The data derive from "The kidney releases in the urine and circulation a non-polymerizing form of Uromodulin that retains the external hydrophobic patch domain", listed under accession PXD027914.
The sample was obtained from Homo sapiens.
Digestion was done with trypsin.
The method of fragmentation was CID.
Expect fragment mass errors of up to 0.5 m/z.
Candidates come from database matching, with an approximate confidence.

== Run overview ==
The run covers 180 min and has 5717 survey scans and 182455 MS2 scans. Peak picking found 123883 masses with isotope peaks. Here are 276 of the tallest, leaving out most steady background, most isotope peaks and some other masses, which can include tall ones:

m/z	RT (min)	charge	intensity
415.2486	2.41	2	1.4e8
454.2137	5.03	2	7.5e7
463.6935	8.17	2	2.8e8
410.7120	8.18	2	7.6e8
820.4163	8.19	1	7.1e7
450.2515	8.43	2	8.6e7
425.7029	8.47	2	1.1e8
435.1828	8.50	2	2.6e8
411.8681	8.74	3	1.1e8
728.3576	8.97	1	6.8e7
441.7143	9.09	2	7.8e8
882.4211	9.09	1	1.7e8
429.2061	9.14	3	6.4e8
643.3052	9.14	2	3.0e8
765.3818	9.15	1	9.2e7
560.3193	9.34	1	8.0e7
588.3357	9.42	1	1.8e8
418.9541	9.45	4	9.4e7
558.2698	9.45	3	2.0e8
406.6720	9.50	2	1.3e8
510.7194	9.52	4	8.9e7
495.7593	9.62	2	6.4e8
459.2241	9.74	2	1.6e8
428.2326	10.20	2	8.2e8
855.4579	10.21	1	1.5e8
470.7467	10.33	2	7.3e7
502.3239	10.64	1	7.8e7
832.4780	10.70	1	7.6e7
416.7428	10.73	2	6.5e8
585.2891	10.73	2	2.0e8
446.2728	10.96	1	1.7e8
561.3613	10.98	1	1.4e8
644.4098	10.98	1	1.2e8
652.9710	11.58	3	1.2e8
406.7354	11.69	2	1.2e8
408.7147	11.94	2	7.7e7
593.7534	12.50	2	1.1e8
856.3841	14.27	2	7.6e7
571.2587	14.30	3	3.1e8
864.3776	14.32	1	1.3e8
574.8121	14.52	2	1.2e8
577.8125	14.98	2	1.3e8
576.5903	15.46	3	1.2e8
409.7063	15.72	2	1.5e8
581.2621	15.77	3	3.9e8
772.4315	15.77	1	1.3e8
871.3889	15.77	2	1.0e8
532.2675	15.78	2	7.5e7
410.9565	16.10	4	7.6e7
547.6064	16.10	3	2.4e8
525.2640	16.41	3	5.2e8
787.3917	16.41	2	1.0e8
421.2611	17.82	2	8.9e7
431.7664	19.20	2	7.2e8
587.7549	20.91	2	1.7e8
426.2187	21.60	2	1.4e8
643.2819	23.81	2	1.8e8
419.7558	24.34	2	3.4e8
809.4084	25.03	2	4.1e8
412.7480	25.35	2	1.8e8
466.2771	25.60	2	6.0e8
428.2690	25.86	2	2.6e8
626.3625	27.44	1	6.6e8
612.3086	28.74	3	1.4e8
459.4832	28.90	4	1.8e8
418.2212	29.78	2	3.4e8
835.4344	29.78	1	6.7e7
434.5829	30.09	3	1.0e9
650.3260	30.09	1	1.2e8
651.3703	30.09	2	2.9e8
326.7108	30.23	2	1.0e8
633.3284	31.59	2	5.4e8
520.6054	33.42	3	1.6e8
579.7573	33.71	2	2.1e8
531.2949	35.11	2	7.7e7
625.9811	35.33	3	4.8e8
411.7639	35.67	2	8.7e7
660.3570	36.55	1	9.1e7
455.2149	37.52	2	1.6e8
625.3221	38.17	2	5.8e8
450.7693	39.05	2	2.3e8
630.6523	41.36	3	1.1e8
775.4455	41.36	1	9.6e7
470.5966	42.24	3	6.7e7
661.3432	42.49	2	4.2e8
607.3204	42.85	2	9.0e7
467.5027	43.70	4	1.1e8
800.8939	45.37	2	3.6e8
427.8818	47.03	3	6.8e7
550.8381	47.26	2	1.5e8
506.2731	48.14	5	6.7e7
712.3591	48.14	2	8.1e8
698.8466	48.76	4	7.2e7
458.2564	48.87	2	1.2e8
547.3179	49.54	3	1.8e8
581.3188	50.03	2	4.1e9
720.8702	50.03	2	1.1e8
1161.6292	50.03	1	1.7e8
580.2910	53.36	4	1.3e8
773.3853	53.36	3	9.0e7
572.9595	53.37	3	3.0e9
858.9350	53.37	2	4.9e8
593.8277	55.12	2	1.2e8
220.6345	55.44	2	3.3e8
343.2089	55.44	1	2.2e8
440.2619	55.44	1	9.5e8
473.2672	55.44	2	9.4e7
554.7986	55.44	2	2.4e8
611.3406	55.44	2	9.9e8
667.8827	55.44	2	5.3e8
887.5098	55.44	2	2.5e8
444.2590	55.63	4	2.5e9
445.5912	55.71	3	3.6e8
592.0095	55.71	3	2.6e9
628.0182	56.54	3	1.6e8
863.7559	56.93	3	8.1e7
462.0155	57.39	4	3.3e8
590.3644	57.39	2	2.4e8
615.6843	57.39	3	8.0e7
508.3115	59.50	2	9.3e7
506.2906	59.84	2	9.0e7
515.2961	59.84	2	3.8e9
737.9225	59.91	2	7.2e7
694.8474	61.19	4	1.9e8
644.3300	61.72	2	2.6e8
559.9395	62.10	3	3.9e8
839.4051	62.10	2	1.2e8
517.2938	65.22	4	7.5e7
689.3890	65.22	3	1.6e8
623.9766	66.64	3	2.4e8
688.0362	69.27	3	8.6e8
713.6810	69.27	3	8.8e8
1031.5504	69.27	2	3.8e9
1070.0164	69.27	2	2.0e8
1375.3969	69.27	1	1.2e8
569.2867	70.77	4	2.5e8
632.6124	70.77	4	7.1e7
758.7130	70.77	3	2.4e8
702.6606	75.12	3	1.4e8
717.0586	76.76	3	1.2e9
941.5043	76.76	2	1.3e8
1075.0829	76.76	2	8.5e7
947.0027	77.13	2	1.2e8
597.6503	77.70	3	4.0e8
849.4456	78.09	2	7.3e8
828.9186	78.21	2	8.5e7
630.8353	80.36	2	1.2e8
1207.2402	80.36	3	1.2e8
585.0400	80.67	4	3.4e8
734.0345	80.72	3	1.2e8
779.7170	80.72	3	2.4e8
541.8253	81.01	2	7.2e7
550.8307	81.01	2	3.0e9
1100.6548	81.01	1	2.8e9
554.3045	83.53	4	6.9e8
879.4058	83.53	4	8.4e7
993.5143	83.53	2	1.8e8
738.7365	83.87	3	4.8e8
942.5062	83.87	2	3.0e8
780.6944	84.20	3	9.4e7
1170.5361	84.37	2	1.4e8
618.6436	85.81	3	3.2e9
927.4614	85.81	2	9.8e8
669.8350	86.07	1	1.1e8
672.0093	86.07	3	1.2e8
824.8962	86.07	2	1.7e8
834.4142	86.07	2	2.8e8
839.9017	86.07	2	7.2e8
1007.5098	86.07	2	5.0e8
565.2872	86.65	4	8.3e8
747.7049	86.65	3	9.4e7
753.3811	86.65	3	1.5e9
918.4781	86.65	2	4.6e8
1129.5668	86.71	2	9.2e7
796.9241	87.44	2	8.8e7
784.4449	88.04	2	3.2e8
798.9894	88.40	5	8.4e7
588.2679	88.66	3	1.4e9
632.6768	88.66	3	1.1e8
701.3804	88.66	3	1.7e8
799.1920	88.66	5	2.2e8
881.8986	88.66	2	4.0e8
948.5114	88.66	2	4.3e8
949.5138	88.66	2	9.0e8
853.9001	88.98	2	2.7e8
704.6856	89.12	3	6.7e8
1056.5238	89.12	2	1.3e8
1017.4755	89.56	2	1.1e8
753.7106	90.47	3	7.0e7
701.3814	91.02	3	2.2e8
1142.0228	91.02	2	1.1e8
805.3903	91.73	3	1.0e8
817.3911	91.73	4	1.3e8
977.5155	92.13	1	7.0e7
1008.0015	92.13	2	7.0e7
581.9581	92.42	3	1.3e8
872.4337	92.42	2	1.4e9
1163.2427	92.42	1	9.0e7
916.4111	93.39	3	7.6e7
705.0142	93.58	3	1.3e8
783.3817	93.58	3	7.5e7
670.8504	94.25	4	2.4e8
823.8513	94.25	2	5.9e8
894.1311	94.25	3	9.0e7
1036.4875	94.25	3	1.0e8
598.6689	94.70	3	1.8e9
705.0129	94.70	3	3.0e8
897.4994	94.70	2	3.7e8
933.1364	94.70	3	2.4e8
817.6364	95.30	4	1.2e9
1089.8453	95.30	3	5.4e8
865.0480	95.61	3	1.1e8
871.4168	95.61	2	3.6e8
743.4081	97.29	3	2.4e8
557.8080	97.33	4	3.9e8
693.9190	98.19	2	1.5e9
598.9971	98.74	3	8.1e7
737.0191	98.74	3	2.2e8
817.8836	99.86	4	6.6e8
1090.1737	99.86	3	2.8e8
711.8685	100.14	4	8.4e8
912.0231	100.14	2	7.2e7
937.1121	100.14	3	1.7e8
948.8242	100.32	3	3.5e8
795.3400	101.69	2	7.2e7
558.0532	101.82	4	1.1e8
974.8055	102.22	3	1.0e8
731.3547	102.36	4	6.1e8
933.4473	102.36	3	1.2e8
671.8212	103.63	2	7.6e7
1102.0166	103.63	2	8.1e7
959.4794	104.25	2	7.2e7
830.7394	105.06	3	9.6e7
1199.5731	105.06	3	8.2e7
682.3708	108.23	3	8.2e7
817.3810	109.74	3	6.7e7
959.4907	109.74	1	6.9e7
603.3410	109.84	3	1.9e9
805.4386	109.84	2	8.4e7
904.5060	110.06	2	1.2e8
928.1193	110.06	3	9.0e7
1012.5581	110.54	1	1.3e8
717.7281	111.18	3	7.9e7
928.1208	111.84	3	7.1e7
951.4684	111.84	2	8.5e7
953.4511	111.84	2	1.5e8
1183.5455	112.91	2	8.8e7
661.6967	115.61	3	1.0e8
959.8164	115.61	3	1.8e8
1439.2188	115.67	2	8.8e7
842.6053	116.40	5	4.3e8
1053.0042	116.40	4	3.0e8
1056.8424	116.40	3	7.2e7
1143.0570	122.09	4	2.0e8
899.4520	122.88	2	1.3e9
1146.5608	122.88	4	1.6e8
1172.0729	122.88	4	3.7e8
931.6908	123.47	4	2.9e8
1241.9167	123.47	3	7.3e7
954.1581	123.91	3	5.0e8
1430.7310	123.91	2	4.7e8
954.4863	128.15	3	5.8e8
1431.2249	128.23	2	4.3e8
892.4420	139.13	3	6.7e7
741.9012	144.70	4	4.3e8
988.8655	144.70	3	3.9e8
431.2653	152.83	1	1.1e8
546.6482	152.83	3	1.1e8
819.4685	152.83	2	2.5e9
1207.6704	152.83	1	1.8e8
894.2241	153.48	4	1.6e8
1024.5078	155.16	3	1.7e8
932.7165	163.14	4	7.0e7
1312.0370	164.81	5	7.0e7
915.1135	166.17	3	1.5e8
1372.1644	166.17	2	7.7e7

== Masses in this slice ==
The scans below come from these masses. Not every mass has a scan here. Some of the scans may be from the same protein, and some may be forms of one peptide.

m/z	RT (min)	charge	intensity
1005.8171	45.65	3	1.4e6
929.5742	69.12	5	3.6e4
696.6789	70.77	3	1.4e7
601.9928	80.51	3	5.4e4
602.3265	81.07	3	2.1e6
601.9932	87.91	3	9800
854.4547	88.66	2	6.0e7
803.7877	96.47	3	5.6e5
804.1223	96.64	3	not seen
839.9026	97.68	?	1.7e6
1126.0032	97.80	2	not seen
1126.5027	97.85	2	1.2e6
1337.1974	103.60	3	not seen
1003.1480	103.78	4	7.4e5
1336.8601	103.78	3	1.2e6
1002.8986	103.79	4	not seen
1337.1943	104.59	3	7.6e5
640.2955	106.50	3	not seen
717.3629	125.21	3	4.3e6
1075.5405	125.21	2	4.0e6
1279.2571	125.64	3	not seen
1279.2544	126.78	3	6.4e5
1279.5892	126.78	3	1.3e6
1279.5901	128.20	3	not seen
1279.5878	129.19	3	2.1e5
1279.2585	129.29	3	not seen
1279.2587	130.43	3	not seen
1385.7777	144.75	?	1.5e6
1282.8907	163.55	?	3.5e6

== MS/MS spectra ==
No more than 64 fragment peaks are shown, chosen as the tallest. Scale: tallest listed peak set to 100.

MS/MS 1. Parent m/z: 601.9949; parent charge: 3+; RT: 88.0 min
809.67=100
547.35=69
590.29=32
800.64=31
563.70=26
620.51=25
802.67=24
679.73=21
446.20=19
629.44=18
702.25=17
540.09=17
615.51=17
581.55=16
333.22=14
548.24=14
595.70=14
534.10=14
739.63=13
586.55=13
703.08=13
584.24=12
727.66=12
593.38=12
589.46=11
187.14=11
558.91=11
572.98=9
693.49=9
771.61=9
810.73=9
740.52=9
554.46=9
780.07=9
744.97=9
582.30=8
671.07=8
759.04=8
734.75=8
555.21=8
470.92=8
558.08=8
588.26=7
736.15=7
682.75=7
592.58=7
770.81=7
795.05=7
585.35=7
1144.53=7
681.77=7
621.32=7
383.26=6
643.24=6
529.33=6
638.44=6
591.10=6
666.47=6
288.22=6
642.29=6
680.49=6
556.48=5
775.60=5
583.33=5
Rank 1: SVTLQIYN(deam)HSLTLSAR
Posterior probability: 90%
Alternatives: none
From: IgGFc-binding protein (FCGBP, Q9Y6R7)
Ions assigned: 809.67 = y14(2+), 547.35 = y5, 800.64 = y14-H2O(2+), 620.51 = b11-H2O(2+), 679.73 = b12(2+), 446.20 = y4, 629.44 = b11(2+) or y11-H2O(2+), 702.25 = y12(2+), 540.09 = y14(3+), 333.22 = y3, 548.24 = y5 isotope, 727.66 = b13-H2O(2+), 187.14 = b2, 572.98 = b10(2+) or y10-H2O(2+), 693.49 = y12-H2O(2+), 780.07 = b14(2+), 671.07 = b12-H2O(2+), 759.04 = y13(2+), 1144.53 = b10, 383.26 = b4-H2O, 638.44 = y11(2+), 288.22 = b3

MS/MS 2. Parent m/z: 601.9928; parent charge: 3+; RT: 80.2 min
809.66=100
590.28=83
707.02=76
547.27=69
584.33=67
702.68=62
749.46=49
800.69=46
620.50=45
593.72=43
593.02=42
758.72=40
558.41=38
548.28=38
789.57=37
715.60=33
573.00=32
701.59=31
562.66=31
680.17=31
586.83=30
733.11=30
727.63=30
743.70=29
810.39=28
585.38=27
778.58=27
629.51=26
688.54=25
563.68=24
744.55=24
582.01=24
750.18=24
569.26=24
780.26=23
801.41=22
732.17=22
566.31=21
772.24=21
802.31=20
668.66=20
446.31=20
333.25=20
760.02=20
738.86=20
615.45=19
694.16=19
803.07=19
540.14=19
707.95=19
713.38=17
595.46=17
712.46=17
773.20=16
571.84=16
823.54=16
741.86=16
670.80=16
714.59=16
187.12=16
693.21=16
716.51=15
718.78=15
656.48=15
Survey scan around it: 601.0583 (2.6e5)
Same precursor as scan 1, but 8 min earlier. Shared peaks include that scan's b12(2+), b14(2+), y3, y4, y5, y12(2+), y13(2+) and y14(2+).
Rank 1: SVTLQIYN(deam)HSLTLSAR
Posterior probability: 75%
Alternatives: SVTLQ(deam)IYNHSLTLSAR (prob. 15%)
From: IgGFc-binding protein (FCGBP, Q9Y6R7)
Ions assigned (best match): 809.66 = y14(2+), 547.27 = y5, 702.68 = y12(2+), 758.72 = y13(2+), 680.17 = b12(2+), 629.51 = b11(2+) or y11-H2O(2+), 582.01 = y10(2+), 780.26 = b14(2+), 446.31 = y4, 333.25 = y3, 187.12 = b2

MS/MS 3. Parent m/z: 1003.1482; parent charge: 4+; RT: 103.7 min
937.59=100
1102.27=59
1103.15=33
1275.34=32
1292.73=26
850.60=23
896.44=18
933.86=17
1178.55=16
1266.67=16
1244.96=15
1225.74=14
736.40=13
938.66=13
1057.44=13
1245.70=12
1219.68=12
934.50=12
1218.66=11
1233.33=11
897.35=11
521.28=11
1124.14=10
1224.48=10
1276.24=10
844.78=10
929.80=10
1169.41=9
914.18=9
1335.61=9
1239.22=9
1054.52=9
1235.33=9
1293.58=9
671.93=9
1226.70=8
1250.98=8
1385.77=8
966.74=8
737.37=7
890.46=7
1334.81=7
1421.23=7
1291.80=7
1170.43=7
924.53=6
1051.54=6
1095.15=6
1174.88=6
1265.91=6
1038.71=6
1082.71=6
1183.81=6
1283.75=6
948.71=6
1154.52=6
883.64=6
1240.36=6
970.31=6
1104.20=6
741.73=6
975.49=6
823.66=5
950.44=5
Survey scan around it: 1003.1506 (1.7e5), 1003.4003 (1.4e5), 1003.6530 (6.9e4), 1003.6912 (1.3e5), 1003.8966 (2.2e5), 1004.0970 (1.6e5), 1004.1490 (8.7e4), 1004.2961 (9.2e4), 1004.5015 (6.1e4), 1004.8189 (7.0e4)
Rank 1: C(cam)VPLNN(deam)GC(cam)GC(cam)WAN(deam)GTYHEAGSEFWADGTC(cam)SQWC(cam)R
Posterior probability: 45%
Alternatives: C(cam)VPLNNGC(cam)GC(cam)WAN(deam)GTYHEAGSEFWADGTC(cam)SQWC(cam)R selected as M+1 (prob. 20%); C(cam)VPLN(deam)N(deam)GC(cam)GC(cam)WANGTYHEAGSEFWADGTC(cam)SQWC(cam)R (prob. 10%); C(cam)VPLN(deam)NGC(cam)GC(cam)WAN(deam)GTYHEAGSEFWADGTC(cam)SQWC(cam)R (prob. 10%)
From: IgGFc-binding protein (FCGBP, Q9Y6R7)
Ions assigned (best match): 1102.27 = b20-H2O(2+), 1292.73 = b23(2+), 896.44 = y6, 736.40 = y5, 897.35 = y6 isotope, 521.28 = y3, 1224.48 = y20(2+), 1169.41 = y9, 1054.52 = y8, 1250.98 = y32(3+), 1385.77 = b24(2+), 737.37 = y5 isotope, 1421.23 = b25(2+), 1170.43 = y9 isotope, 1082.71 = b19(2+), 1154.52 = b21(2+)

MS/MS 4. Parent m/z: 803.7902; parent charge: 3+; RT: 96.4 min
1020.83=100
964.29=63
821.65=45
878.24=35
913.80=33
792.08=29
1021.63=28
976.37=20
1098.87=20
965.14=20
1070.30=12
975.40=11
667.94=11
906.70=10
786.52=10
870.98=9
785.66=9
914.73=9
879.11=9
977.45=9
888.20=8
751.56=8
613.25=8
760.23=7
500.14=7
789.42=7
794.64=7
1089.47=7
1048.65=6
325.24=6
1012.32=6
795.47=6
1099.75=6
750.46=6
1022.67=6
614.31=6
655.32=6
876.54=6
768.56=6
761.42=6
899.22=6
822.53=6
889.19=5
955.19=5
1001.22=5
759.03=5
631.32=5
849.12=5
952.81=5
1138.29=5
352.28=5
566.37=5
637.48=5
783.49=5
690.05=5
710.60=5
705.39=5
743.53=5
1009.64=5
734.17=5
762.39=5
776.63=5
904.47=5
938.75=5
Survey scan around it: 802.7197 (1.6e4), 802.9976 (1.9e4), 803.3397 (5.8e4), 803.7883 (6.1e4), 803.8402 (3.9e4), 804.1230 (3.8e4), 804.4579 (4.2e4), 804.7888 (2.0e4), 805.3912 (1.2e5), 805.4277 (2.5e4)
Rank 1: VNGVLTALPVSVADGRISVAQGASK
Posterior probability: 90%
Alternatives: none
From: IgGFc-binding protein (FCGBP, Q9Y6R7)
Ions assigned: 1020.83 = y21(2+), 964.29 = y20(2+), 821.65 = y17(2+), 878.24 = y18(2+), 913.80 = y19(2+), 1098.87 = y23(2+), 1070.30 = y22(2+), 751.56 = b8-NH3, 750.46 = b8-H2O, 655.32 = b7, 768.56 = b8, 352.28 = b4-H2O, 566.37 = b6-H2O

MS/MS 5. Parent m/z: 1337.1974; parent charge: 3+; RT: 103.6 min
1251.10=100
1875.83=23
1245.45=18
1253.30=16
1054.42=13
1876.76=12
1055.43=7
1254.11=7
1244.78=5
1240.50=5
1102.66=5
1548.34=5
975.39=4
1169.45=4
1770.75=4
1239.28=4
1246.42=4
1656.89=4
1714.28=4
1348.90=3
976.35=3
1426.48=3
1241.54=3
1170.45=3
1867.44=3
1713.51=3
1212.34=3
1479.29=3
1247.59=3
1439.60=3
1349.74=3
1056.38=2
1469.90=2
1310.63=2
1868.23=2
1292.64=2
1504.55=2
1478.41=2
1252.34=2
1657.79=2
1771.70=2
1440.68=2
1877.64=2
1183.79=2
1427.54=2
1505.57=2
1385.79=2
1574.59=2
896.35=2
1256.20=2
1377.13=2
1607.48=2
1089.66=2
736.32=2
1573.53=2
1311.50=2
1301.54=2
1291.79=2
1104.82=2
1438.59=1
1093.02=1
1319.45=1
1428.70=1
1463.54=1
Rank 1: C(cam)VPLNN(deam)GC(cam)GC(cam)WAN(deam)GTYHEAGSEFWADGTC(cam)SQWC(cam)R
Posterior probability: 75%
Alternatives: C(cam)VPLN(deam)NGC(cam)GC(cam)WAN(deam)GTYHEAGSEFWADGTC(cam)SQWC(cam)R (prob. 10%)
From: IgGFc-binding protein (FCGBP, Q9Y6R7)
Ions assigned (best match): 1251.10 = y32(3+), 1875.83 = y32(2+), 1253.30 = y21(2+), 1054.42 = y8, 1055.43 = y8 isotope, 1240.50 = y10, 1169.45 = y9, 1770.75 = y30(2+), 1426.48 = y11, 1241.54 = y10 isotope, 1170.45 = y9 isotope, 1310.63 = y22(2+), 1292.64 = b23(2+), 1427.54 = y11 isotope

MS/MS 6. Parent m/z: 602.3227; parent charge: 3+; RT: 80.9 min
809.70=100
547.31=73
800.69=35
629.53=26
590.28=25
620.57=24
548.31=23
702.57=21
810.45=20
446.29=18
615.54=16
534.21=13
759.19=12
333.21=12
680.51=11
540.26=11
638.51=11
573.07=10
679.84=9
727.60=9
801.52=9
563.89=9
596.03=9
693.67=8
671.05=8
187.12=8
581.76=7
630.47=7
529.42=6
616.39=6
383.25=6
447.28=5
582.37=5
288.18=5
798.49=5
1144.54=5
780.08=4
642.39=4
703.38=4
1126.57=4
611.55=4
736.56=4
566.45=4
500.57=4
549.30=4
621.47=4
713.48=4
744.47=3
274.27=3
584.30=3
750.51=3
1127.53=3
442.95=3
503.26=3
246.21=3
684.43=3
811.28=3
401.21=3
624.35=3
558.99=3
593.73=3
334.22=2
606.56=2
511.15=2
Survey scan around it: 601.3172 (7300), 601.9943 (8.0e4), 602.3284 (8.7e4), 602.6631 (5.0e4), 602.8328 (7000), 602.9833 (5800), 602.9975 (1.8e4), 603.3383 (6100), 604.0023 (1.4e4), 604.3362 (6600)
Rank 1: SVTLQIYN(deam)HSLTLSAR selected as M+1
Posterior probability: 90%
Alternatives: none
From: IgGFc-binding protein (FCGBP, Q9Y6R7)
Ions assigned: 809.70 = y14(2+), 547.31 = y5, 800.69 = y14-H2O(2+), 629.53 = b11(2+) or y11-H2O(2+), 620.57 = b11-H2O(2+), 548.31 = y5 isotope, 702.57 = y12(2+), 446.29 = y4, 759.19 = y13(2+), 333.21 = y3, 540.26 = y14(3+), 638.51 = y11(2+), 679.84 = b12(2+), 727.60 = b13-H2O(2+), 563.89 = b10-H2O(2+), 596.03 = precursor-H2O(3+), 693.67 = y12-H2O(2+), 187.12 = b2, 581.76 = y10(2+), 383.25 = b4-H2O, 447.28 = y4 isotope, 288.18 = b3, 1144.54 = b10, 780.08 = b14(2+), 1126.57 = b10-H2O, 736.56 = b13(2+), 274.27 = y5(2+), 1127.53 = b10-H2O isotope, 442.95 = y8(2+), 246.21 = y2, 401.21 = b4, 624.35 = b6-H2O

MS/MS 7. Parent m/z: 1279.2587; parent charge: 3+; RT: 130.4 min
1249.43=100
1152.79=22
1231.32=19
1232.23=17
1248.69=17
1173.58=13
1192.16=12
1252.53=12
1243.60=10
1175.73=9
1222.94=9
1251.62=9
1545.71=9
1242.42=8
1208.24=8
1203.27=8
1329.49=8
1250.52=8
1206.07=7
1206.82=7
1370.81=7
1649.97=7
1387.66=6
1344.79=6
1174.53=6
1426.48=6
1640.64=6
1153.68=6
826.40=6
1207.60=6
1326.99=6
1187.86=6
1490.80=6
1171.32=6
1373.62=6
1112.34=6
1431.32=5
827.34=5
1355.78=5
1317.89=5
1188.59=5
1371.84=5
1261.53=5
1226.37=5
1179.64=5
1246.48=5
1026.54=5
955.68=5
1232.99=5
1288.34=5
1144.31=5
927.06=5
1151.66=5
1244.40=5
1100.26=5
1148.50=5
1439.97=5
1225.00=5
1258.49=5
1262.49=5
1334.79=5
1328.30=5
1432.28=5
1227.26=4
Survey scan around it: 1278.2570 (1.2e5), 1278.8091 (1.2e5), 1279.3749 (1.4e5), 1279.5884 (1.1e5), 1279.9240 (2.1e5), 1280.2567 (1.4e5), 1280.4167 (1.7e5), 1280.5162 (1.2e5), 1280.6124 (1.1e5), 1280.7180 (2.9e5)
Rank 1: FN(deam)FQGTC(cam)EYLLSAPC(cam)HGPPLGAEN(deam)FTVTVANEHR
Posterior probability: 40%
Alternatives: FNFQ(deam)GTC(cam)EYLLSAPC(cam)HGPPLGAEN(deam)FTVTVANEHR (prob. 25%); FNFQGTC(cam)EYLLSAPC(cam)HGPPLGAEN(deam)FTVTVANEHR selected as M+1 (prob. 20%)
From: IgGFc-binding protein (FCGBP, Q9Y6R7)
Ions assigned (best match): 1152.79 = y21(2+), 1173.58 = y10, 1192.16 = y32(3+), 1243.60 = b10-H2O, 1222.94 = y23-H2O(2+) or y23-NH3(2+), 1545.71 = y14, 1649.97 = y30(2+), 1344.79 = y25(2+), 826.40 = y7, 1490.80 = y27(2+), 1261.53 = b10, 1026.54 = y9, 927.06 = y17(2+), 1148.50 = b9, 1262.49 = b10 isotope

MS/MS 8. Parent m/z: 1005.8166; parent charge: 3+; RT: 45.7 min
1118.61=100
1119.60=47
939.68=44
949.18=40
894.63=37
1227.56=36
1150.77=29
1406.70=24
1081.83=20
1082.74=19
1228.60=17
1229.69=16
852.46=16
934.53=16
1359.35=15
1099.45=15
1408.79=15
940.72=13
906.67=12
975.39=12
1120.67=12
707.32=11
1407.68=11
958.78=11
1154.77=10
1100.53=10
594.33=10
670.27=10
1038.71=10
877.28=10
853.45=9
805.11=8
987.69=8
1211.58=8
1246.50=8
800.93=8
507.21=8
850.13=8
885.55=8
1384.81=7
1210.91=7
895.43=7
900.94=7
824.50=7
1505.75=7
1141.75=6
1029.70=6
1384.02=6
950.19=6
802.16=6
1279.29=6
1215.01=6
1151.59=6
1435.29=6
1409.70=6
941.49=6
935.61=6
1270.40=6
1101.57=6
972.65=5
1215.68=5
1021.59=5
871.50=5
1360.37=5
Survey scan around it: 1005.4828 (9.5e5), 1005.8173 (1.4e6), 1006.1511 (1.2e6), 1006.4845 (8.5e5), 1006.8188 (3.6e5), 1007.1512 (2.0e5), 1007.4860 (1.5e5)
Rank 1: VVVC(cam)QEHSC(cam)KPGQVC(cam)QPSGGILSC(cam)VTK selected as M+1
Posterior probability: 85%
Alternatives: none
From: IgGFc-binding protein (FCGBP, Q9Y6R7)
Ions assigned: 1118.61 = y11, 1119.60 = y11 isotope, 939.68 = y25(3+), 949.18 = b16(2+), 894.63 = y17(2+), 1227.56 = b10, 1150.77 = y21(2+), 1406.70 = y13, 1228.60 = b10 isotope, 852.46 = b7, 934.53 = y9, 1359.35 = y24(2+), 1099.45 = b9, 1408.79 = y25(2+), 906.67 = y24(3+), 707.32 = y6, 1407.68 = y13 isotope, 958.78 = y18(2+), 1154.77 = b21(2+), 1100.53 = b9 isotope, 594.33 = y5, 1038.71 = y19(2+), 853.45 = b7 isotope, 805.11 = b14(2+), 507.21 = y4, 1505.75 = y14, 1141.75 = y21-H2O(2+), 1029.70 = y19-H2O(2+), 1279.29 = y23(2+), 1215.01 = y22(2+), 935.61 = y9 isotope, 1021.59 = y10

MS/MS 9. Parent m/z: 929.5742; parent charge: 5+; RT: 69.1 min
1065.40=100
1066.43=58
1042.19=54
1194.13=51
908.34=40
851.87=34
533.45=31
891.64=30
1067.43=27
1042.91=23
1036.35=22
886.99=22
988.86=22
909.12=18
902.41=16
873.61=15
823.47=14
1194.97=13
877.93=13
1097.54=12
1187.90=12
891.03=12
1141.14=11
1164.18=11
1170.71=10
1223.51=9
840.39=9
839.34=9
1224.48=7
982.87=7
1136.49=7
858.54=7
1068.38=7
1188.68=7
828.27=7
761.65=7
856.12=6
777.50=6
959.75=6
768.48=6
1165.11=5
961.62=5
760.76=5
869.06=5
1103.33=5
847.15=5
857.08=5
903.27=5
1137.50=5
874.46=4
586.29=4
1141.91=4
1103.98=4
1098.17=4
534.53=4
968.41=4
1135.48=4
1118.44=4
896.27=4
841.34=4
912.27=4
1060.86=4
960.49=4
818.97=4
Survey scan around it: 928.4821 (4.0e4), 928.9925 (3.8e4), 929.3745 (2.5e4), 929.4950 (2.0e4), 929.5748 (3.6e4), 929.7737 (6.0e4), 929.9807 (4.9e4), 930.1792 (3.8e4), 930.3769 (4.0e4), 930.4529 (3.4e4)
Rank 1: RPDFC(cam)PFQC(cam)PAHSHYELC(cam)GDSC(cam)PGSC(cam)PSLSAPEGC(cam)ESAC(cam)R selected as M+1
Posterior probability: 75%
Alternatives: RPDFC(cam)PFQ(deam)C(cam)PAHSHYELC(cam)GDSC(cam)PGSC(cam)PSLSAPEGC(cam)ESAC(cam)R (prob. 10%)
From: IgGFc-binding protein (FCGBP, Q9Y6R7)
Ions assigned (best match): 1065.40 = y9, 1066.43 = y9 isotope, 908.34 = b22(3+), 533.45 = y9(2+), 902.41 = b7-H2O, 1141.14 = b29(3+), 1223.51 = y11, 839.34 = y7, 1224.48 = y11 isotope, 1136.49 = y10, 903.27 = b7-H2O isotope, 1137.50 = y10 isotope, 968.41 = y8, 1118.44 = y10-H2O

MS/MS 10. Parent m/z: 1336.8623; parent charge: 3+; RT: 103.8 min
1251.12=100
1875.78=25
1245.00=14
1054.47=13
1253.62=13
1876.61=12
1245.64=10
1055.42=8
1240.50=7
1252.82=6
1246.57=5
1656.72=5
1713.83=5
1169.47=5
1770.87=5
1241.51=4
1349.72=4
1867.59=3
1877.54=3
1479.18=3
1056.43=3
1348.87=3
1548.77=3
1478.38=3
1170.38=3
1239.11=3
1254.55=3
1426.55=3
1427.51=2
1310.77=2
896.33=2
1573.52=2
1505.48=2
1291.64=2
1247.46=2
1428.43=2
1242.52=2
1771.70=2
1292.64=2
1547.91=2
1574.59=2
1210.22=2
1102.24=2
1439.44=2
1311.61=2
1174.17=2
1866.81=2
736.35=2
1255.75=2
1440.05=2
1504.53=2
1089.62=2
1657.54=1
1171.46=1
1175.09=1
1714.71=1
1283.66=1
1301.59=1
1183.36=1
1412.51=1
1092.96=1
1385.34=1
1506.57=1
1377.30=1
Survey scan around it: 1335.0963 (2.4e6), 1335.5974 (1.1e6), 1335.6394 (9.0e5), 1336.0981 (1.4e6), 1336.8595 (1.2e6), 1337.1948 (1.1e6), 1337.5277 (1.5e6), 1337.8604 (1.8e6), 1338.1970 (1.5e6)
Rank 1: C(cam)VPLNNGC(cam)GC(cam)WAN(deam)GTYHEAGSEFWADGTC(cam)SQWC(cam)R
Posterior probability: 65%
Alternatives: C(cam)VPLNN(deam)GC(cam)GC(cam)WANGTYHEAGSEFWADGTC(cam)SQWC(cam)R (prob. 5%)
From: IgGFc-binding protein (FCGBP, Q9Y6R7), if the peptide is right
Ions assigned (best match): 1054.47 = y8, 1055.42 = y8 isotope, 1240.50 = y10, 1169.47 = y9, 1241.51 = y10 isotope, 1478.38 = b26(2+), 1170.38 = y9 isotope, 1426.55 = y11, 1427.51 = y11 isotope, 1310.77 = y22(2+), 896.33 = y6, 1573.52 = y12, 1574.59 = y12 isotope

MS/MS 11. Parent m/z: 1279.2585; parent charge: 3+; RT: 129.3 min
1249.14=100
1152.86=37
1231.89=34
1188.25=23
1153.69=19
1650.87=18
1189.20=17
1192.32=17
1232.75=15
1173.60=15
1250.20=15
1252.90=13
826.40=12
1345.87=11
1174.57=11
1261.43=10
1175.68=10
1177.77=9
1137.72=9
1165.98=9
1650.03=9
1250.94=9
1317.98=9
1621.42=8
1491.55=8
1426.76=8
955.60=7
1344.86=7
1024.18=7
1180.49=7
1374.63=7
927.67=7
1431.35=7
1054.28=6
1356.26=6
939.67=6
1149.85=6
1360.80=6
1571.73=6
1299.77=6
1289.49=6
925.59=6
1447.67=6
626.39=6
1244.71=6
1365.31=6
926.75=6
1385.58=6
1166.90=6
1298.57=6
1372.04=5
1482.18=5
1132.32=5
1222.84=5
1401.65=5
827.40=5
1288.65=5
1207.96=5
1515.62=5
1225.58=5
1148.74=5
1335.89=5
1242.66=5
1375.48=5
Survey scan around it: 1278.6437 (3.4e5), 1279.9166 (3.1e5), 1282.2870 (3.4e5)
Rank 1: FN(deam)FQGTC(cam)EYLLSAPC(cam)HGPPLGAEN(deam)FTVTVANEHR
Posterior probability: 50%
Alternatives: FNFQ(deam)GTC(cam)EYLLSAPC(cam)HGPPLGAEN(deam)FTVTVANEHR (prob. 25%)
From: IgGFc-binding protein (FCGBP, Q9Y6R7), if the peptide is right
Ions assigned (best match): 1152.86 = y21(2+), 1231.89 = y23(2+), 1188.25 = y22(2+), 1192.32 = y32(3+), 1173.60 = y10, 826.40 = y7, 1261.43 = b10, 1165.98 = b21-NH3(2+) or b21-H2O(2+), 1650.03 = y30(2+), 1621.42 = y29(2+), 955.60 = y18(2+), 1344.86 = y25(2+), 1024.18 = y19(2+), 1374.63 = b11, 925.59 = y8, 626.39 = y5, 827.40 = y7 isotope, 1288.65 = y11, 1515.62 = b13-NH3, 1375.48 = b11 isotope

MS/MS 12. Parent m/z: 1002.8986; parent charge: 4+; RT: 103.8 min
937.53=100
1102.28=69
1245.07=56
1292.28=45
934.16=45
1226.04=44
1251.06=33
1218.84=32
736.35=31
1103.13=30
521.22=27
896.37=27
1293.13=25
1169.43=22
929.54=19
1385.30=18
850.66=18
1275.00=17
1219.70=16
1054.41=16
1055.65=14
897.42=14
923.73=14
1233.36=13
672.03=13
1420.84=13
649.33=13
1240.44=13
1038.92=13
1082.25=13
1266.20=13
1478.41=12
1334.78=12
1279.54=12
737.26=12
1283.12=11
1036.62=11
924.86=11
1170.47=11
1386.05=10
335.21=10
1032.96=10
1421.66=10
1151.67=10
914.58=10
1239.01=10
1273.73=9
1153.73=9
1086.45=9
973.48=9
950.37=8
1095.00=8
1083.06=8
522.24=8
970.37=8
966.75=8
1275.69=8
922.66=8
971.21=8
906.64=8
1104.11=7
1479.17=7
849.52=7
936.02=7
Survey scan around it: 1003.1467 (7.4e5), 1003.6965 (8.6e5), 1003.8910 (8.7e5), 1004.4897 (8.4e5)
Rank 1: C(cam)VPLNN(deam)GC(cam)GC(cam)WANGTYHEAGSEFWADGTC(cam)SQWC(cam)R
Posterior probability: 40%
Alternatives: C(cam)VPLNNGC(cam)GC(cam)WAN(deam)GTYHEAGSEFWADGTC(cam)SQWC(cam)R (prob. 40%); C(cam)VPLN(deam)NGC(cam)GC(cam)WANGTYHEAGSEFWADGTC(cam)SQWC(cam)R (prob. 5%)
From: IgGFc-binding protein (FCGBP, Q9Y6R7)
Ions assigned (best match): 1292.28 = b23(2+), 736.35 = y5, 521.22 = y3, 896.37 = y6, 1169.43 = y9, 1385.30 = b24(2+), 1054.41 = y8, 897.42 = y6 isotope, 1420.84 = b25(2+), 649.33 = y4, 1240.44 = y10, 1082.25 = b19(2+), 1478.41 = b26(2+), 737.26 = y5 isotope, 1283.12 = b23-H2O(2+), 1170.47 = y9 isotope, 335.21 = y2, 522.24 = y3 isotope

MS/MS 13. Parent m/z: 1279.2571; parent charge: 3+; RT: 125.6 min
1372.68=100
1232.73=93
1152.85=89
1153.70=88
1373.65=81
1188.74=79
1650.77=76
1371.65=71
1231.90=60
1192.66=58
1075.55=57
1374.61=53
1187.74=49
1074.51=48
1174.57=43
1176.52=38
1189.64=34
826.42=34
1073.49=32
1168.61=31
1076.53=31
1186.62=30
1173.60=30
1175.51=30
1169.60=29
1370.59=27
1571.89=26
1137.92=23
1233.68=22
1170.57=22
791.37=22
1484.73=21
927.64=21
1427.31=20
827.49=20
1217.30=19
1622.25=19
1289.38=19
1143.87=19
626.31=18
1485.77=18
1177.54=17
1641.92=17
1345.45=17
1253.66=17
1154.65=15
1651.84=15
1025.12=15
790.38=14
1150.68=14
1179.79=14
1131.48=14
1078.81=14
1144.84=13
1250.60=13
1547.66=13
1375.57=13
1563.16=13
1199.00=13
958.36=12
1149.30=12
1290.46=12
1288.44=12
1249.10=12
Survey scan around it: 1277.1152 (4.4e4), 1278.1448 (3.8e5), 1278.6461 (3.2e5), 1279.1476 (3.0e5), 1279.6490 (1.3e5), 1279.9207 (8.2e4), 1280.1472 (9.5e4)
Rank 1: FNFQGTC(cam)EYLLSAPC(cam)HGPPLGAEN(deam)FTVTVAN(deam)EHR
Posterior probability: 80%
Alternatives: none
From: IgGFc-binding protein (FCGBP, Q9Y6R7), if the peptide is right
Ions assigned: 1152.85 = y21(2+), 1188.74 = y22(2+), 1231.90 = y23(2+), 1192.66 = y32(3+), 1174.57 = y10, 1175.51 = y10 isotope, 927.64 = y17(2+), 1345.45 = y25(2+), 1179.79 = y22-H2O(2+), 1288.44 = y24(2+)

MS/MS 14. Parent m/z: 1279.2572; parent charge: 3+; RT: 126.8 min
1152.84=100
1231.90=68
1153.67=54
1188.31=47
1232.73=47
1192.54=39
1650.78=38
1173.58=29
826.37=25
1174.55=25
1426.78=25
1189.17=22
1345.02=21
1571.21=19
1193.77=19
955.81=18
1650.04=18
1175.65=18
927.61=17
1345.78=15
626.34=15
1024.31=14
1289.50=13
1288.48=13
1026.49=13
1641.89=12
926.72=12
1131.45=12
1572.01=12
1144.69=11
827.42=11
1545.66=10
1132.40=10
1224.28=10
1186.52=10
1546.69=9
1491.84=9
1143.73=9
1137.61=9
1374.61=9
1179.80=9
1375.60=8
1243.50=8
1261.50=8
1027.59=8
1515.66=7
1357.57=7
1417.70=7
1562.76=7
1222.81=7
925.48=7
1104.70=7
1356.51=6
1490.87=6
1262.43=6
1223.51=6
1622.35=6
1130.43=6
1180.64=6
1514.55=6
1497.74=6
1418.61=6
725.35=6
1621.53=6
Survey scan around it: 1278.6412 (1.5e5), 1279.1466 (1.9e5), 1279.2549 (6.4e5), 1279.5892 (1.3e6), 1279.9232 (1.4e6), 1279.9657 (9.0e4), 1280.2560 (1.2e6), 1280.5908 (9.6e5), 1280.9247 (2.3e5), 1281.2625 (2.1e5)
Rank 1: FN(deam)FQGTC(cam)EYLLSAPC(cam)HGPPLGAEN(deam)FTVTVANEHR
Posterior probability: 35%
Alternatives: FNFQ(deam)GTC(cam)EYLLSAPC(cam)HGPPLGAEN(deam)FTVTVANEHR (prob. 20%)
From: IgGFc-binding protein (FCGBP, Q9Y6R7), if the peptide is right
Ions assigned (best match): 1152.84 = y21(2+), 1231.90 = y23(2+), 1188.31 = y22(2+), 1173.58 = y10, 826.37 = y7, 1345.02 = y25(2+), 1571.21 = y28(2+), 955.81 = y18(2+), 1650.04 = y30(2+), 626.34 = y5, 1024.31 = y19(2+), 1288.48 = y11 or y24(2+), 1026.49 = y9, 1131.45 = b9-NH3, 827.42 = y7 isotope, 1545.66 = y14, 1132.40 = b9-NH3 isotope, 1546.69 = y14 isotope, 1143.73 = y21-H2O(2+), 1374.61 = b11, 1375.60 = b11 isotope, 1243.50 = b10-H2O, 1261.50 = b10, 1027.59 = y9 isotope, 1515.66 = b13-NH3, 1357.57 = b11-NH3, 925.48 = y8, 1356.51 = b11-H2O, 1490.87 = y27(2+), 1262.43 = b10 isotope, 1130.43 = b9-H2O, 1514.55 = b13-H2O, 725.35 = y6

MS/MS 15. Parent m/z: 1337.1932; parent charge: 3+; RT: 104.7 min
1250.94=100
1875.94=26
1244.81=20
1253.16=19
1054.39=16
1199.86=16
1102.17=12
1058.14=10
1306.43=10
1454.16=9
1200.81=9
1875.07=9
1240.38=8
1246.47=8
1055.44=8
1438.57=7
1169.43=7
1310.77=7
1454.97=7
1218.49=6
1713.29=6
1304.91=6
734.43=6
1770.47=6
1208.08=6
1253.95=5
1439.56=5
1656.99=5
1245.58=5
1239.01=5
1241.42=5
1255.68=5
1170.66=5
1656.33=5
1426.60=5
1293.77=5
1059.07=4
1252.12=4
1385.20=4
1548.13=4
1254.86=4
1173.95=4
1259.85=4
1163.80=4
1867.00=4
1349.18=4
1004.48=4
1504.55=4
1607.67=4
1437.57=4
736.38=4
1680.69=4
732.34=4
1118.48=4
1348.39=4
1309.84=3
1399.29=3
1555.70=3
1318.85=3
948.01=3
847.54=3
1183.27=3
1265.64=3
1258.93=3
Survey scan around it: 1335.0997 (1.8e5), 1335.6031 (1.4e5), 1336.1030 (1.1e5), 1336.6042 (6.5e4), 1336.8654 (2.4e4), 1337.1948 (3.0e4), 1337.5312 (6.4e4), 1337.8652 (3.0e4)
Rank 1: C(cam)VPLNNGC(cam)GC(cam)WAN(deam)GTYHEAGSEFWADGTC(cam)SQWC(cam)R selected as M+1
Posterior probability: 60%
Alternatives: C(cam)VPLNN(deam)GC(cam)GC(cam)WAN(deam)GTYHEAGSEFWADGTC(cam)SQWC(cam)R (prob. 10%)
From: IgGFc-binding protein (FCGBP, Q9Y6R7), if the peptide is right
Ions assigned (best match): 1250.94 = y32(3+), 1253.16 = y21(2+), 1054.39 = y8, 1875.07 = y32(2+), 1240.38 = y10, 1055.44 = y8 isotope, 1169.43 = y9, 1310.77 = y22(2+), 1713.29 = y29(2+), 1241.42 = y10 isotope, 1656.33 = y28(2+), 1426.60 = y11, 1385.20 = b24(2+), 1173.95 = y19(2+), 1504.55 = b13, 736.38 = y5, 1680.69 = b30(2+)

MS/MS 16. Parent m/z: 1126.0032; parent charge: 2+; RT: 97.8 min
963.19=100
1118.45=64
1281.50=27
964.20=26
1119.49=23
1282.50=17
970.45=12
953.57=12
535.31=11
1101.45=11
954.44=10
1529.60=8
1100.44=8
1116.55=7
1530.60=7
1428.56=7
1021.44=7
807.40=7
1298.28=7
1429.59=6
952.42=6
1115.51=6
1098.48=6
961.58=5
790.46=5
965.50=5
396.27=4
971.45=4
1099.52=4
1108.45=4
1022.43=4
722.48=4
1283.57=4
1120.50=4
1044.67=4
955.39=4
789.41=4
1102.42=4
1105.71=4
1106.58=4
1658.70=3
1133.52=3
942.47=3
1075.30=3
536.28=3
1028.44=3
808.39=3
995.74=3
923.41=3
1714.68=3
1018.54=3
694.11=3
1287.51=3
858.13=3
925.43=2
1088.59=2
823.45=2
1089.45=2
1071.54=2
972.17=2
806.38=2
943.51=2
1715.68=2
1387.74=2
Rank 1: YYPLGQTFYPGPGC(cam)DSLC(cam)R
Posterior probability: 99%
Alternatives: none
From: IgGFc-binding protein (FCGBP, Q9Y6R7)
Ions assigned: 963.19 = y17(2+), 1118.45 = y10, 1281.50 = y11, 1119.49 = y10 isotope, 1282.50 = y11 isotope, 970.45 = b8, 953.57 = b8-NH3, 535.31 = y4, 1101.45 = y10-NH3, 1529.60 = y13, 1100.44 = y10-H2O, 1116.55 = b9-NH3, 1530.60 = y13 isotope, 1428.56 = y12, 1021.44 = y9, 1429.59 = y12 isotope, 952.42 = b8-H2O, 1115.51 = b9-H2O, 396.27 = a3, 971.45 = b8 isotope, 1022.43 = y9 isotope, 722.48 = b6, 1102.42 = y10-NH3 isotope, 1133.52 = b9, 942.47 = a8, 536.28 = y4 isotope, 1714.68 = y15, 1287.51 = b11, 823.45 = b7, 806.38 = b7-NH3, 1715.68 = y15 isotope

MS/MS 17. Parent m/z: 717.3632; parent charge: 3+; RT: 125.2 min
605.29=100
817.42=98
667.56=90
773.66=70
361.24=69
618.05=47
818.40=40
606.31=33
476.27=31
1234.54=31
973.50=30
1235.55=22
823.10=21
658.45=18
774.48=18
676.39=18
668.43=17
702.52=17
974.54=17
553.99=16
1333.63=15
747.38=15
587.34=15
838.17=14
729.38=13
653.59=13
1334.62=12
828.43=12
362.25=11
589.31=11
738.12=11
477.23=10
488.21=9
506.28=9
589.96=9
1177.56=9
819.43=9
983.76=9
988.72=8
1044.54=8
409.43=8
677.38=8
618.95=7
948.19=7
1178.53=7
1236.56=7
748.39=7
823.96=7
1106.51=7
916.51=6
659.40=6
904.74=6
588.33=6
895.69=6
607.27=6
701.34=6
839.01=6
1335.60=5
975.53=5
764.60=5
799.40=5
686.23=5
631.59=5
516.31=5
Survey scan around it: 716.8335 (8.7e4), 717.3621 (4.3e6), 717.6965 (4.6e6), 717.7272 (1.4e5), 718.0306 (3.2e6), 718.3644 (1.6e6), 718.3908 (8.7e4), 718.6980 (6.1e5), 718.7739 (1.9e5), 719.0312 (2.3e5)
Rank 1: ALASYVAAC(cam)QAAGVVIEDWR
Posterior probability: 99%
Alternatives: none
From: IgGFc-binding protein (FCGBP, Q9Y6R7)
Ions assigned: 605.29 = y4 or b6, 817.42 = y6, 667.56 = b14(2+), 773.66 = y14(2+) or b16(2+), 361.24 = y2, 618.05 = b13(2+), 818.40 = y6 isotope, 476.27 = y3, 1234.54 = b13, 973.50 = y8, 1235.55 = b13 isotope, 823.10 = y15(2+), 658.45 = b14-H2O(2+) or b7-H2O, 676.39 = b7, 702.52 = y12(2+), 974.54 = y8 isotope, 553.99 = b11(2+), 1333.63 = b14, 747.38 = b8, 587.34 = b6-H2O or y4-H2O, 838.17 = b17(2+), 1334.62 = b14 isotope, 362.25 = y2 isotope, 589.31 = b12(2+), 738.12 = y13(2+), 477.23 = y3 isotope, 488.21 = b5-H2O, 506.28 = b5, 1177.56 = b12, 983.76 = y18(2+), 988.72 = b19(2+), 1044.54 = y9, 409.43 = y6(2+), 677.38 = b7 isotope, 948.19 = y17(2+), 1178.53 = b12 isotope, 748.39 = b8 isotope, 1106.51 = b11, 916.51 = y7, 701.34 = y5-NH3, 799.40 = y6-H2O

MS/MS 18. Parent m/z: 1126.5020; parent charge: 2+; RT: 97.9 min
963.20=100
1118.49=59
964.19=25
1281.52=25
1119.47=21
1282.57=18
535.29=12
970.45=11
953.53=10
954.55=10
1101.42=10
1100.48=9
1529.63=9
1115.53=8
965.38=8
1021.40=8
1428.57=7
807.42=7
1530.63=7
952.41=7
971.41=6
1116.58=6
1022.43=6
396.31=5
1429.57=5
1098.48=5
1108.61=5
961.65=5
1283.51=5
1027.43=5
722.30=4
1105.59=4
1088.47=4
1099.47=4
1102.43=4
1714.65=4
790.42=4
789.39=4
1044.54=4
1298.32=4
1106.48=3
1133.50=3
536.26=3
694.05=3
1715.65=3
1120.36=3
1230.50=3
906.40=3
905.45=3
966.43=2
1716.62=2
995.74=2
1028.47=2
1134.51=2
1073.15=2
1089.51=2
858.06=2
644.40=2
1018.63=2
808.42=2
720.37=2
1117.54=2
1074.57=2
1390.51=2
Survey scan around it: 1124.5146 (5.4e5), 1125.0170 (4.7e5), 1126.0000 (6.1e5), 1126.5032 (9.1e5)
Rank 1: YYPLGQTFYPGPGC(cam)DSLC(cam)R selected as M+1
Posterior probability: 90%
Alternatives: none
From: IgGFc-binding protein (FCGBP, Q9Y6R7)
Ions assigned: 963.20 = y17(2+), 1118.49 = y10, 1281.52 = y11, 1119.47 = y10 isotope, 1282.57 = y11 isotope, 535.29 = y4, 970.45 = b8, 953.53 = b8-NH3, 1101.42 = y10-NH3, 1100.48 = y10-H2O, 1529.63 = y13, 1115.53 = b9-H2O, 1021.40 = y9, 1428.57 = y12, 1530.63 = y13 isotope, 952.41 = b8-H2O, 971.41 = b8 isotope, 1022.43 = y9 isotope, 396.31 = a3, 1429.57 = y12 isotope, 722.30 = b6, 1105.59 = a9, 1102.43 = y10-NH3 isotope, 1714.65 = y15, 1044.54 = y18(2+), 1133.50 = b9, 536.26 = y4 isotope, 1715.65 = y15 isotope, 1230.50 = b10, 1134.51 = b9 isotope

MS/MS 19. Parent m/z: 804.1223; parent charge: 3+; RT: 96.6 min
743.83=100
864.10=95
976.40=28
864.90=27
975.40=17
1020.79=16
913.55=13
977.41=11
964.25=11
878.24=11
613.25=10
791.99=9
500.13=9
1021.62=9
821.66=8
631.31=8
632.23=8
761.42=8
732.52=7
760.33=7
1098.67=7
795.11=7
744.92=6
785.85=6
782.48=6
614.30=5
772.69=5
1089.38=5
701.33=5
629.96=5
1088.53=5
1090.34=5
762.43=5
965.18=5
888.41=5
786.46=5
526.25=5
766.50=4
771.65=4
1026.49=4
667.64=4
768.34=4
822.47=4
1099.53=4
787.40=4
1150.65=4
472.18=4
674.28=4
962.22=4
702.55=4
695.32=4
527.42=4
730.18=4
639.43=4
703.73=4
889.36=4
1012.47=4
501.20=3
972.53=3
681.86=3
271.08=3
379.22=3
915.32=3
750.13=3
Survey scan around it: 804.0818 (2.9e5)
Rank 1: VNGVLTALPVSVADGRISVAQGASK selected as M+1
Posterior probability: 90%
Alternatives: none
From: IgGFc-binding protein (FCGBP, Q9Y6R7)
Ions assigned: 1020.79 = y21(2+), 913.55 = y19(2+), 964.25 = y20(2+), 878.24 = y18(2+), 821.66 = y17(2+), 1098.67 = y23(2+), 768.34 = b8, 1150.65 = b12, 271.08 = b3

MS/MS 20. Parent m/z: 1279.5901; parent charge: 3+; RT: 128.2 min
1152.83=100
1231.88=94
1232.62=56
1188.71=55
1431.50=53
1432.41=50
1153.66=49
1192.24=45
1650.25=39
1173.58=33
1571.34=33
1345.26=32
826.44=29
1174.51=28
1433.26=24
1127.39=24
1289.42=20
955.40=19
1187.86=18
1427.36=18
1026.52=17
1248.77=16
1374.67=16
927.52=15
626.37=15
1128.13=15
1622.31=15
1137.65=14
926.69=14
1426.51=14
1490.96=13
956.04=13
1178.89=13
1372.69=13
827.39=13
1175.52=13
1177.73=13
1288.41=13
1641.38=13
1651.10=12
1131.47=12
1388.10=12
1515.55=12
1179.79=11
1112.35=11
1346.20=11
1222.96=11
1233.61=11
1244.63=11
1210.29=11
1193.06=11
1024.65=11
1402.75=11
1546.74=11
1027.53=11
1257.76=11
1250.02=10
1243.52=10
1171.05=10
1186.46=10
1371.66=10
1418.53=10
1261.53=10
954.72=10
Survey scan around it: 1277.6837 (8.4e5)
Rank 1: FDFQGTC(cam)EYLLSAPC(cam)HGPPLGAEN(deam)FTVTVAN(deam)EHR
Posterior probability: 80%
Alternatives: none
From: IgGFc-binding protein (FCGBP, Q9Y6R7), if the peptide is right
Ions assigned: 1152.83 = y21(2+), 1231.88 = y23(2+), 1188.71 = y22(2+), 1192.24 = y32(3+), 1650.25 = y30(2+), 1571.34 = y28(2+), 1345.26 = y25(2+), 1289.42 = y11, 1374.67 = b11, 927.52 = y17(2+), 1426.51 = y26(2+), 956.04 = y18(2+), 1641.38 = b30(2+) or y30-H2O(2+), 1515.55 = b13-NH3, 1210.29 = b22(2+), 1024.65 = y19(2+), 1546.74 = y14, 1243.52 = b10-H2O, 1418.53 = y12, 1261.53 = b10

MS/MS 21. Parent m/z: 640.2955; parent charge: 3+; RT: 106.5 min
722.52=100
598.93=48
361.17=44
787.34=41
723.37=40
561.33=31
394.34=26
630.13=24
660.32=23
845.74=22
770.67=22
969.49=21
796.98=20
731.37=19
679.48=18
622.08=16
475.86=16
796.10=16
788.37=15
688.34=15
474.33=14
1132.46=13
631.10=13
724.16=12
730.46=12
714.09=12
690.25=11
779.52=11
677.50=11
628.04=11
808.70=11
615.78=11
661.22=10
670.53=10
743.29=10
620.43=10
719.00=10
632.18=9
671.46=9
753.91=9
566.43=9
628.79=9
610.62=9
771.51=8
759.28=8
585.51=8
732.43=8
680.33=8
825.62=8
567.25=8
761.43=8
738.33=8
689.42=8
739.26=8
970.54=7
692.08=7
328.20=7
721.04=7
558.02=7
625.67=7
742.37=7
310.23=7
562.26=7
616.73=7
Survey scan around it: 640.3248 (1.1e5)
Rank 1: YYPLGEVFYPGPECER
Posterior probability: 85%
Alternatives: none
From: IgGFc-binding protein (FCGBP, Q9Y6R7)
Ions assigned: 598.93 = y10(2+), 787.34 = y7, 394.34 = y7(2+), 969.49 = b8, 796.98 = y14(2+), 475.86 = y8(2+), 788.37 = y7 isotope, 1132.46 = b9, 690.25 = y6, 808.70 = b14(2+), 615.78 = b10(2+), 970.54 = b8 isotope, 692.08 = y12(2+), 558.02 = b9-H2O(2+)

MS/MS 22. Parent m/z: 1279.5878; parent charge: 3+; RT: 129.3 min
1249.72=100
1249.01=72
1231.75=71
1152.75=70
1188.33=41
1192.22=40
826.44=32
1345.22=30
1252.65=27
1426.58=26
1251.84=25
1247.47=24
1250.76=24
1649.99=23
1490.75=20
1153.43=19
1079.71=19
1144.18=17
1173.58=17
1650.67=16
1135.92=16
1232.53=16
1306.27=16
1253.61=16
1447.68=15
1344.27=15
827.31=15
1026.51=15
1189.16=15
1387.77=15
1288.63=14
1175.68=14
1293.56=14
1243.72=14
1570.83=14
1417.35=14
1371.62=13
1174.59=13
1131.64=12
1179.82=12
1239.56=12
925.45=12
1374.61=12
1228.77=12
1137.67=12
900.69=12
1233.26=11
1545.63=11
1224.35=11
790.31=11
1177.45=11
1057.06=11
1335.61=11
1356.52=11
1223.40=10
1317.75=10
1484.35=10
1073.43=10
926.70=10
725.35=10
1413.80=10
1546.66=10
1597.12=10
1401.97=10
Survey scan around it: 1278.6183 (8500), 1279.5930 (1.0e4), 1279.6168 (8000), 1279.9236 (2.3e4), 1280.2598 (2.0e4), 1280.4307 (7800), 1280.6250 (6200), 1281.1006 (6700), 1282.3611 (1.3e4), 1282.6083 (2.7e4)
Rank 1: FDFQGTC(cam)EYLLSAPC(cam)HGPPLGAEN(deam)FTVTVANEHR selected as M+1
Posterior probability: 90%
Alternatives: none
From: IgGFc-binding protein (FCGBP, Q9Y6R7)
Ions assigned: 1231.75 = y23(2+), 1152.75 = y21(2+), 1188.33 = y22(2+), 1192.22 = y32(3+), 826.44 = y7, 1426.58 = y26(2+), 1649.99 = y30(2+), 1490.75 = y27(2+), 1173.58 = y10, 827.31 = y7 isotope, 1026.51 = y9, 1288.63 = y11, 1570.83 = y28(2+), 925.45 = y8, 1374.61 = b11, 1545.63 = y14, 1356.52 = b11-H2O, 725.35 = y6, 1546.66 = y14 isotope

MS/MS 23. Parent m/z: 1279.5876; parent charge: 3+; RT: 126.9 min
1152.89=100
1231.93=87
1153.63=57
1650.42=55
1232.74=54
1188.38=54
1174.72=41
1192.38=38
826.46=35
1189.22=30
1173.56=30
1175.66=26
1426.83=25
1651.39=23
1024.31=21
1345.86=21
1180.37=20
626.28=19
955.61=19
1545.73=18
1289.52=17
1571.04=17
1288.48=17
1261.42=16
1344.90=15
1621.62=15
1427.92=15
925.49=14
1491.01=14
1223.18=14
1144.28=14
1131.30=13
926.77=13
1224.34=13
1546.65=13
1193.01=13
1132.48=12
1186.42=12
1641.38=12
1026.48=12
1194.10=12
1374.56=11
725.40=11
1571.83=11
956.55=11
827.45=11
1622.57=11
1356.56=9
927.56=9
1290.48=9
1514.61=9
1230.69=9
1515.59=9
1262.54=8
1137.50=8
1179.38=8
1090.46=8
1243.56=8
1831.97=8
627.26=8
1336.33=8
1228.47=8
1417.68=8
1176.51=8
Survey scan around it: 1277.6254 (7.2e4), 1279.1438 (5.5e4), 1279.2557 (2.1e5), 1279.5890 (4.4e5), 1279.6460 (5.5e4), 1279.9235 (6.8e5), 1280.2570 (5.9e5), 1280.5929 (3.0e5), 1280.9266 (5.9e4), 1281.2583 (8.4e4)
Rank 1: FDFQGTC(cam)EYLLSAPC(cam)HGPPLGAEN(deam)FTVTVAN(deam)EHR
Posterior probability: 70%
Alternatives: FDFQGTC(cam)EYLLSAPC(cam)HGPPLGAEN(deam)FTVTVANEHR selected as M+1 (prob. 25%)
From: IgGFc-binding protein (FCGBP, Q9Y6R7)
Ions assigned (best match): 1152.89 = y21(2+), 1231.93 = y23(2+), 1650.42 = y30(2+), 1188.38 = y22(2+), 1174.72 = b21(2+) or y10, 1192.38 = y32(3+), 1426.83 = y26(2+), 1024.31 = y19(2+), 1289.52 = y11, 1571.04 = y28(2+), 1288.48 = y24(2+), 1261.42 = b10, 1344.90 = y25(2+), 1621.62 = y29(2+), 1491.01 = y27(2+), 1223.18 = y23-H2O(2+), 1131.30 = b9-NH3, 1641.38 = b30(2+) or y30-H2O(2+), 1374.56 = b11, 1356.56 = b11-H2O, 1290.48 = y11 isotope, 1514.61 = b13-H2O, 1230.69 = y33(3+), 1262.54 = b10 isotope, 1243.56 = b10-H2O, 1831.97 = b33(2+), 1336.33 = y25-H2O(2+), 1417.68 = y26-H2O(2+)

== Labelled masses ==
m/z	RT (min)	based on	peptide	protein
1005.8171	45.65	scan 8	VVVC(cam)QEHSC(cam)KPGQVC(cam)QPSGGILSC(cam)VTK selected as M+1	FCGBP
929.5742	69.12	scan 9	RPDFC(cam)PFQC(cam)PAHSHYELC(cam)GDSC(cam)PGSC(cam)PSLSAPEGC(cam)ESAC(cam)R selected as M+1 (uncertain)	FCGBP
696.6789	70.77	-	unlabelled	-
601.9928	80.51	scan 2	SVTLQIYN(deam)HSLTLSAR (site uncertain)	FCGBP
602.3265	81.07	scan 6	SVTLQIYN(deam)HSLTLSAR selected as M+1	FCGBP
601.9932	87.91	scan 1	SVTLQIYN(deam)HSLTLSAR	FCGBP
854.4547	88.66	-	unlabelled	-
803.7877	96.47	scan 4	VNGVLTALPVSVADGRISVAQGASK	FCGBP
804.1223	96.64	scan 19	VNGVLTALPVSVADGRISVAQGASK selected as M+1	FCGBP
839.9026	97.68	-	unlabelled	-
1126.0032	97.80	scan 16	YYPLGQTFYPGPGC(cam)DSLC(cam)R	FCGBP
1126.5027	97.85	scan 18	YYPLGQTFYPGPGC(cam)DSLC(cam)R selected as M+1	FCGBP
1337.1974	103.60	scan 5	C(cam)VPLNN(deam)GC(cam)GC(cam)WAN(deam)GTYHEAGSEFWADGTC(cam)SQWC(cam)R (site uncertain)	FCGBP
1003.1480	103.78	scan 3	C(cam)VPLNN(deam)GC(cam)GC(cam)WAN(deam)GTYHEAGSEFWADGTC(cam)SQWC(cam)R (modification uncertain)	FCGBP
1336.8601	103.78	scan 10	C(cam)VPLNNGC(cam)GC(cam)WAN(deam)GTYHEAGSEFWADGTC(cam)SQWC(cam)R (uncertain)	FCGBP, if the peptide is right
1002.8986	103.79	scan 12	C(cam)VPLNN(deam)GC(cam)GC(cam)WANGTYHEAGSEFWADGTC(cam)SQWC(cam)R (site uncertain)	FCGBP
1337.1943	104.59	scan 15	C(cam)VPLNNGC(cam)GC(cam)WAN(deam)GTYHEAGSEFWADGTC(cam)SQWC(cam)R selected as M+1 (uncertain)	FCGBP, if the peptide is right
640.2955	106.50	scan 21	YYPLGEVFYPGPECER	FCGBP
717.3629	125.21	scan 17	ALASYVAAC(cam)QAAGVVIEDWR	FCGBP
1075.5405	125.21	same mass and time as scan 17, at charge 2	ALASYVAAC(cam)QAAGVVIEDWR	FCGBP
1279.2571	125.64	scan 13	FNFQGTC(cam)EYLLSAPC(cam)HGPPLGAEN(deam)FTVTVAN(deam)EHR (uncertain)	FCGBP, if the peptide is right
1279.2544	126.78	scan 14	FN(deam)FQGTC(cam)EYLLSAPC(cam)HGPPLGAEN(deam)FTVTVANEHR (only a guess)	FCGBP, if the peptide is right
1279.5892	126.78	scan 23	FDFQGTC(cam)EYLLSAPC(cam)HGPPLGAEN(deam)FTVTVAN(deam)EHR (uncertain)	FCGBP
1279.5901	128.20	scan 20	FDFQGTC(cam)EYLLSAPC(cam)HGPPLGAEN(deam)FTVTVAN(deam)EHR (uncertain)	FCGBP, if the peptide is right
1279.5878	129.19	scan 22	FDFQGTC(cam)EYLLSAPC(cam)HGPPLGAEN(deam)FTVTVANEHR selected as M+1	FCGBP
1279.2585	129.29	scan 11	FN(deam)FQGTC(cam)EYLLSAPC(cam)HGPPLGAEN(deam)FTVTVANEHR (only a guess)	FCGBP, if the peptide is right
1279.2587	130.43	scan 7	FN(deam)FQGTC(cam)EYLLSAPC(cam)HGPPLGAEN(deam)FTVTVANEHR (modification uncertain)	FCGBP
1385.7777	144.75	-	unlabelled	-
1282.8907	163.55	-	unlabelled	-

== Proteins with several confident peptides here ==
- Scans 1, 2, 3, 4, 5, 6, 7, 8, 9, 12, 16, 17, 18, 19, 21, 22 and 23: 10 peptides of IgGFc-binding protein (FCGBP, Q9Y6R7). These scans cover residues 1922-1941, 2000-2033, 2088-2121, 2131-2146, 2329-2368, 2398-2416, 3289-3322, 4018-4044, 4158-4182 and 4800-4815 of its 5405 residues. Scans 10, 11, 13, 14, 15 and 20 may belong here too.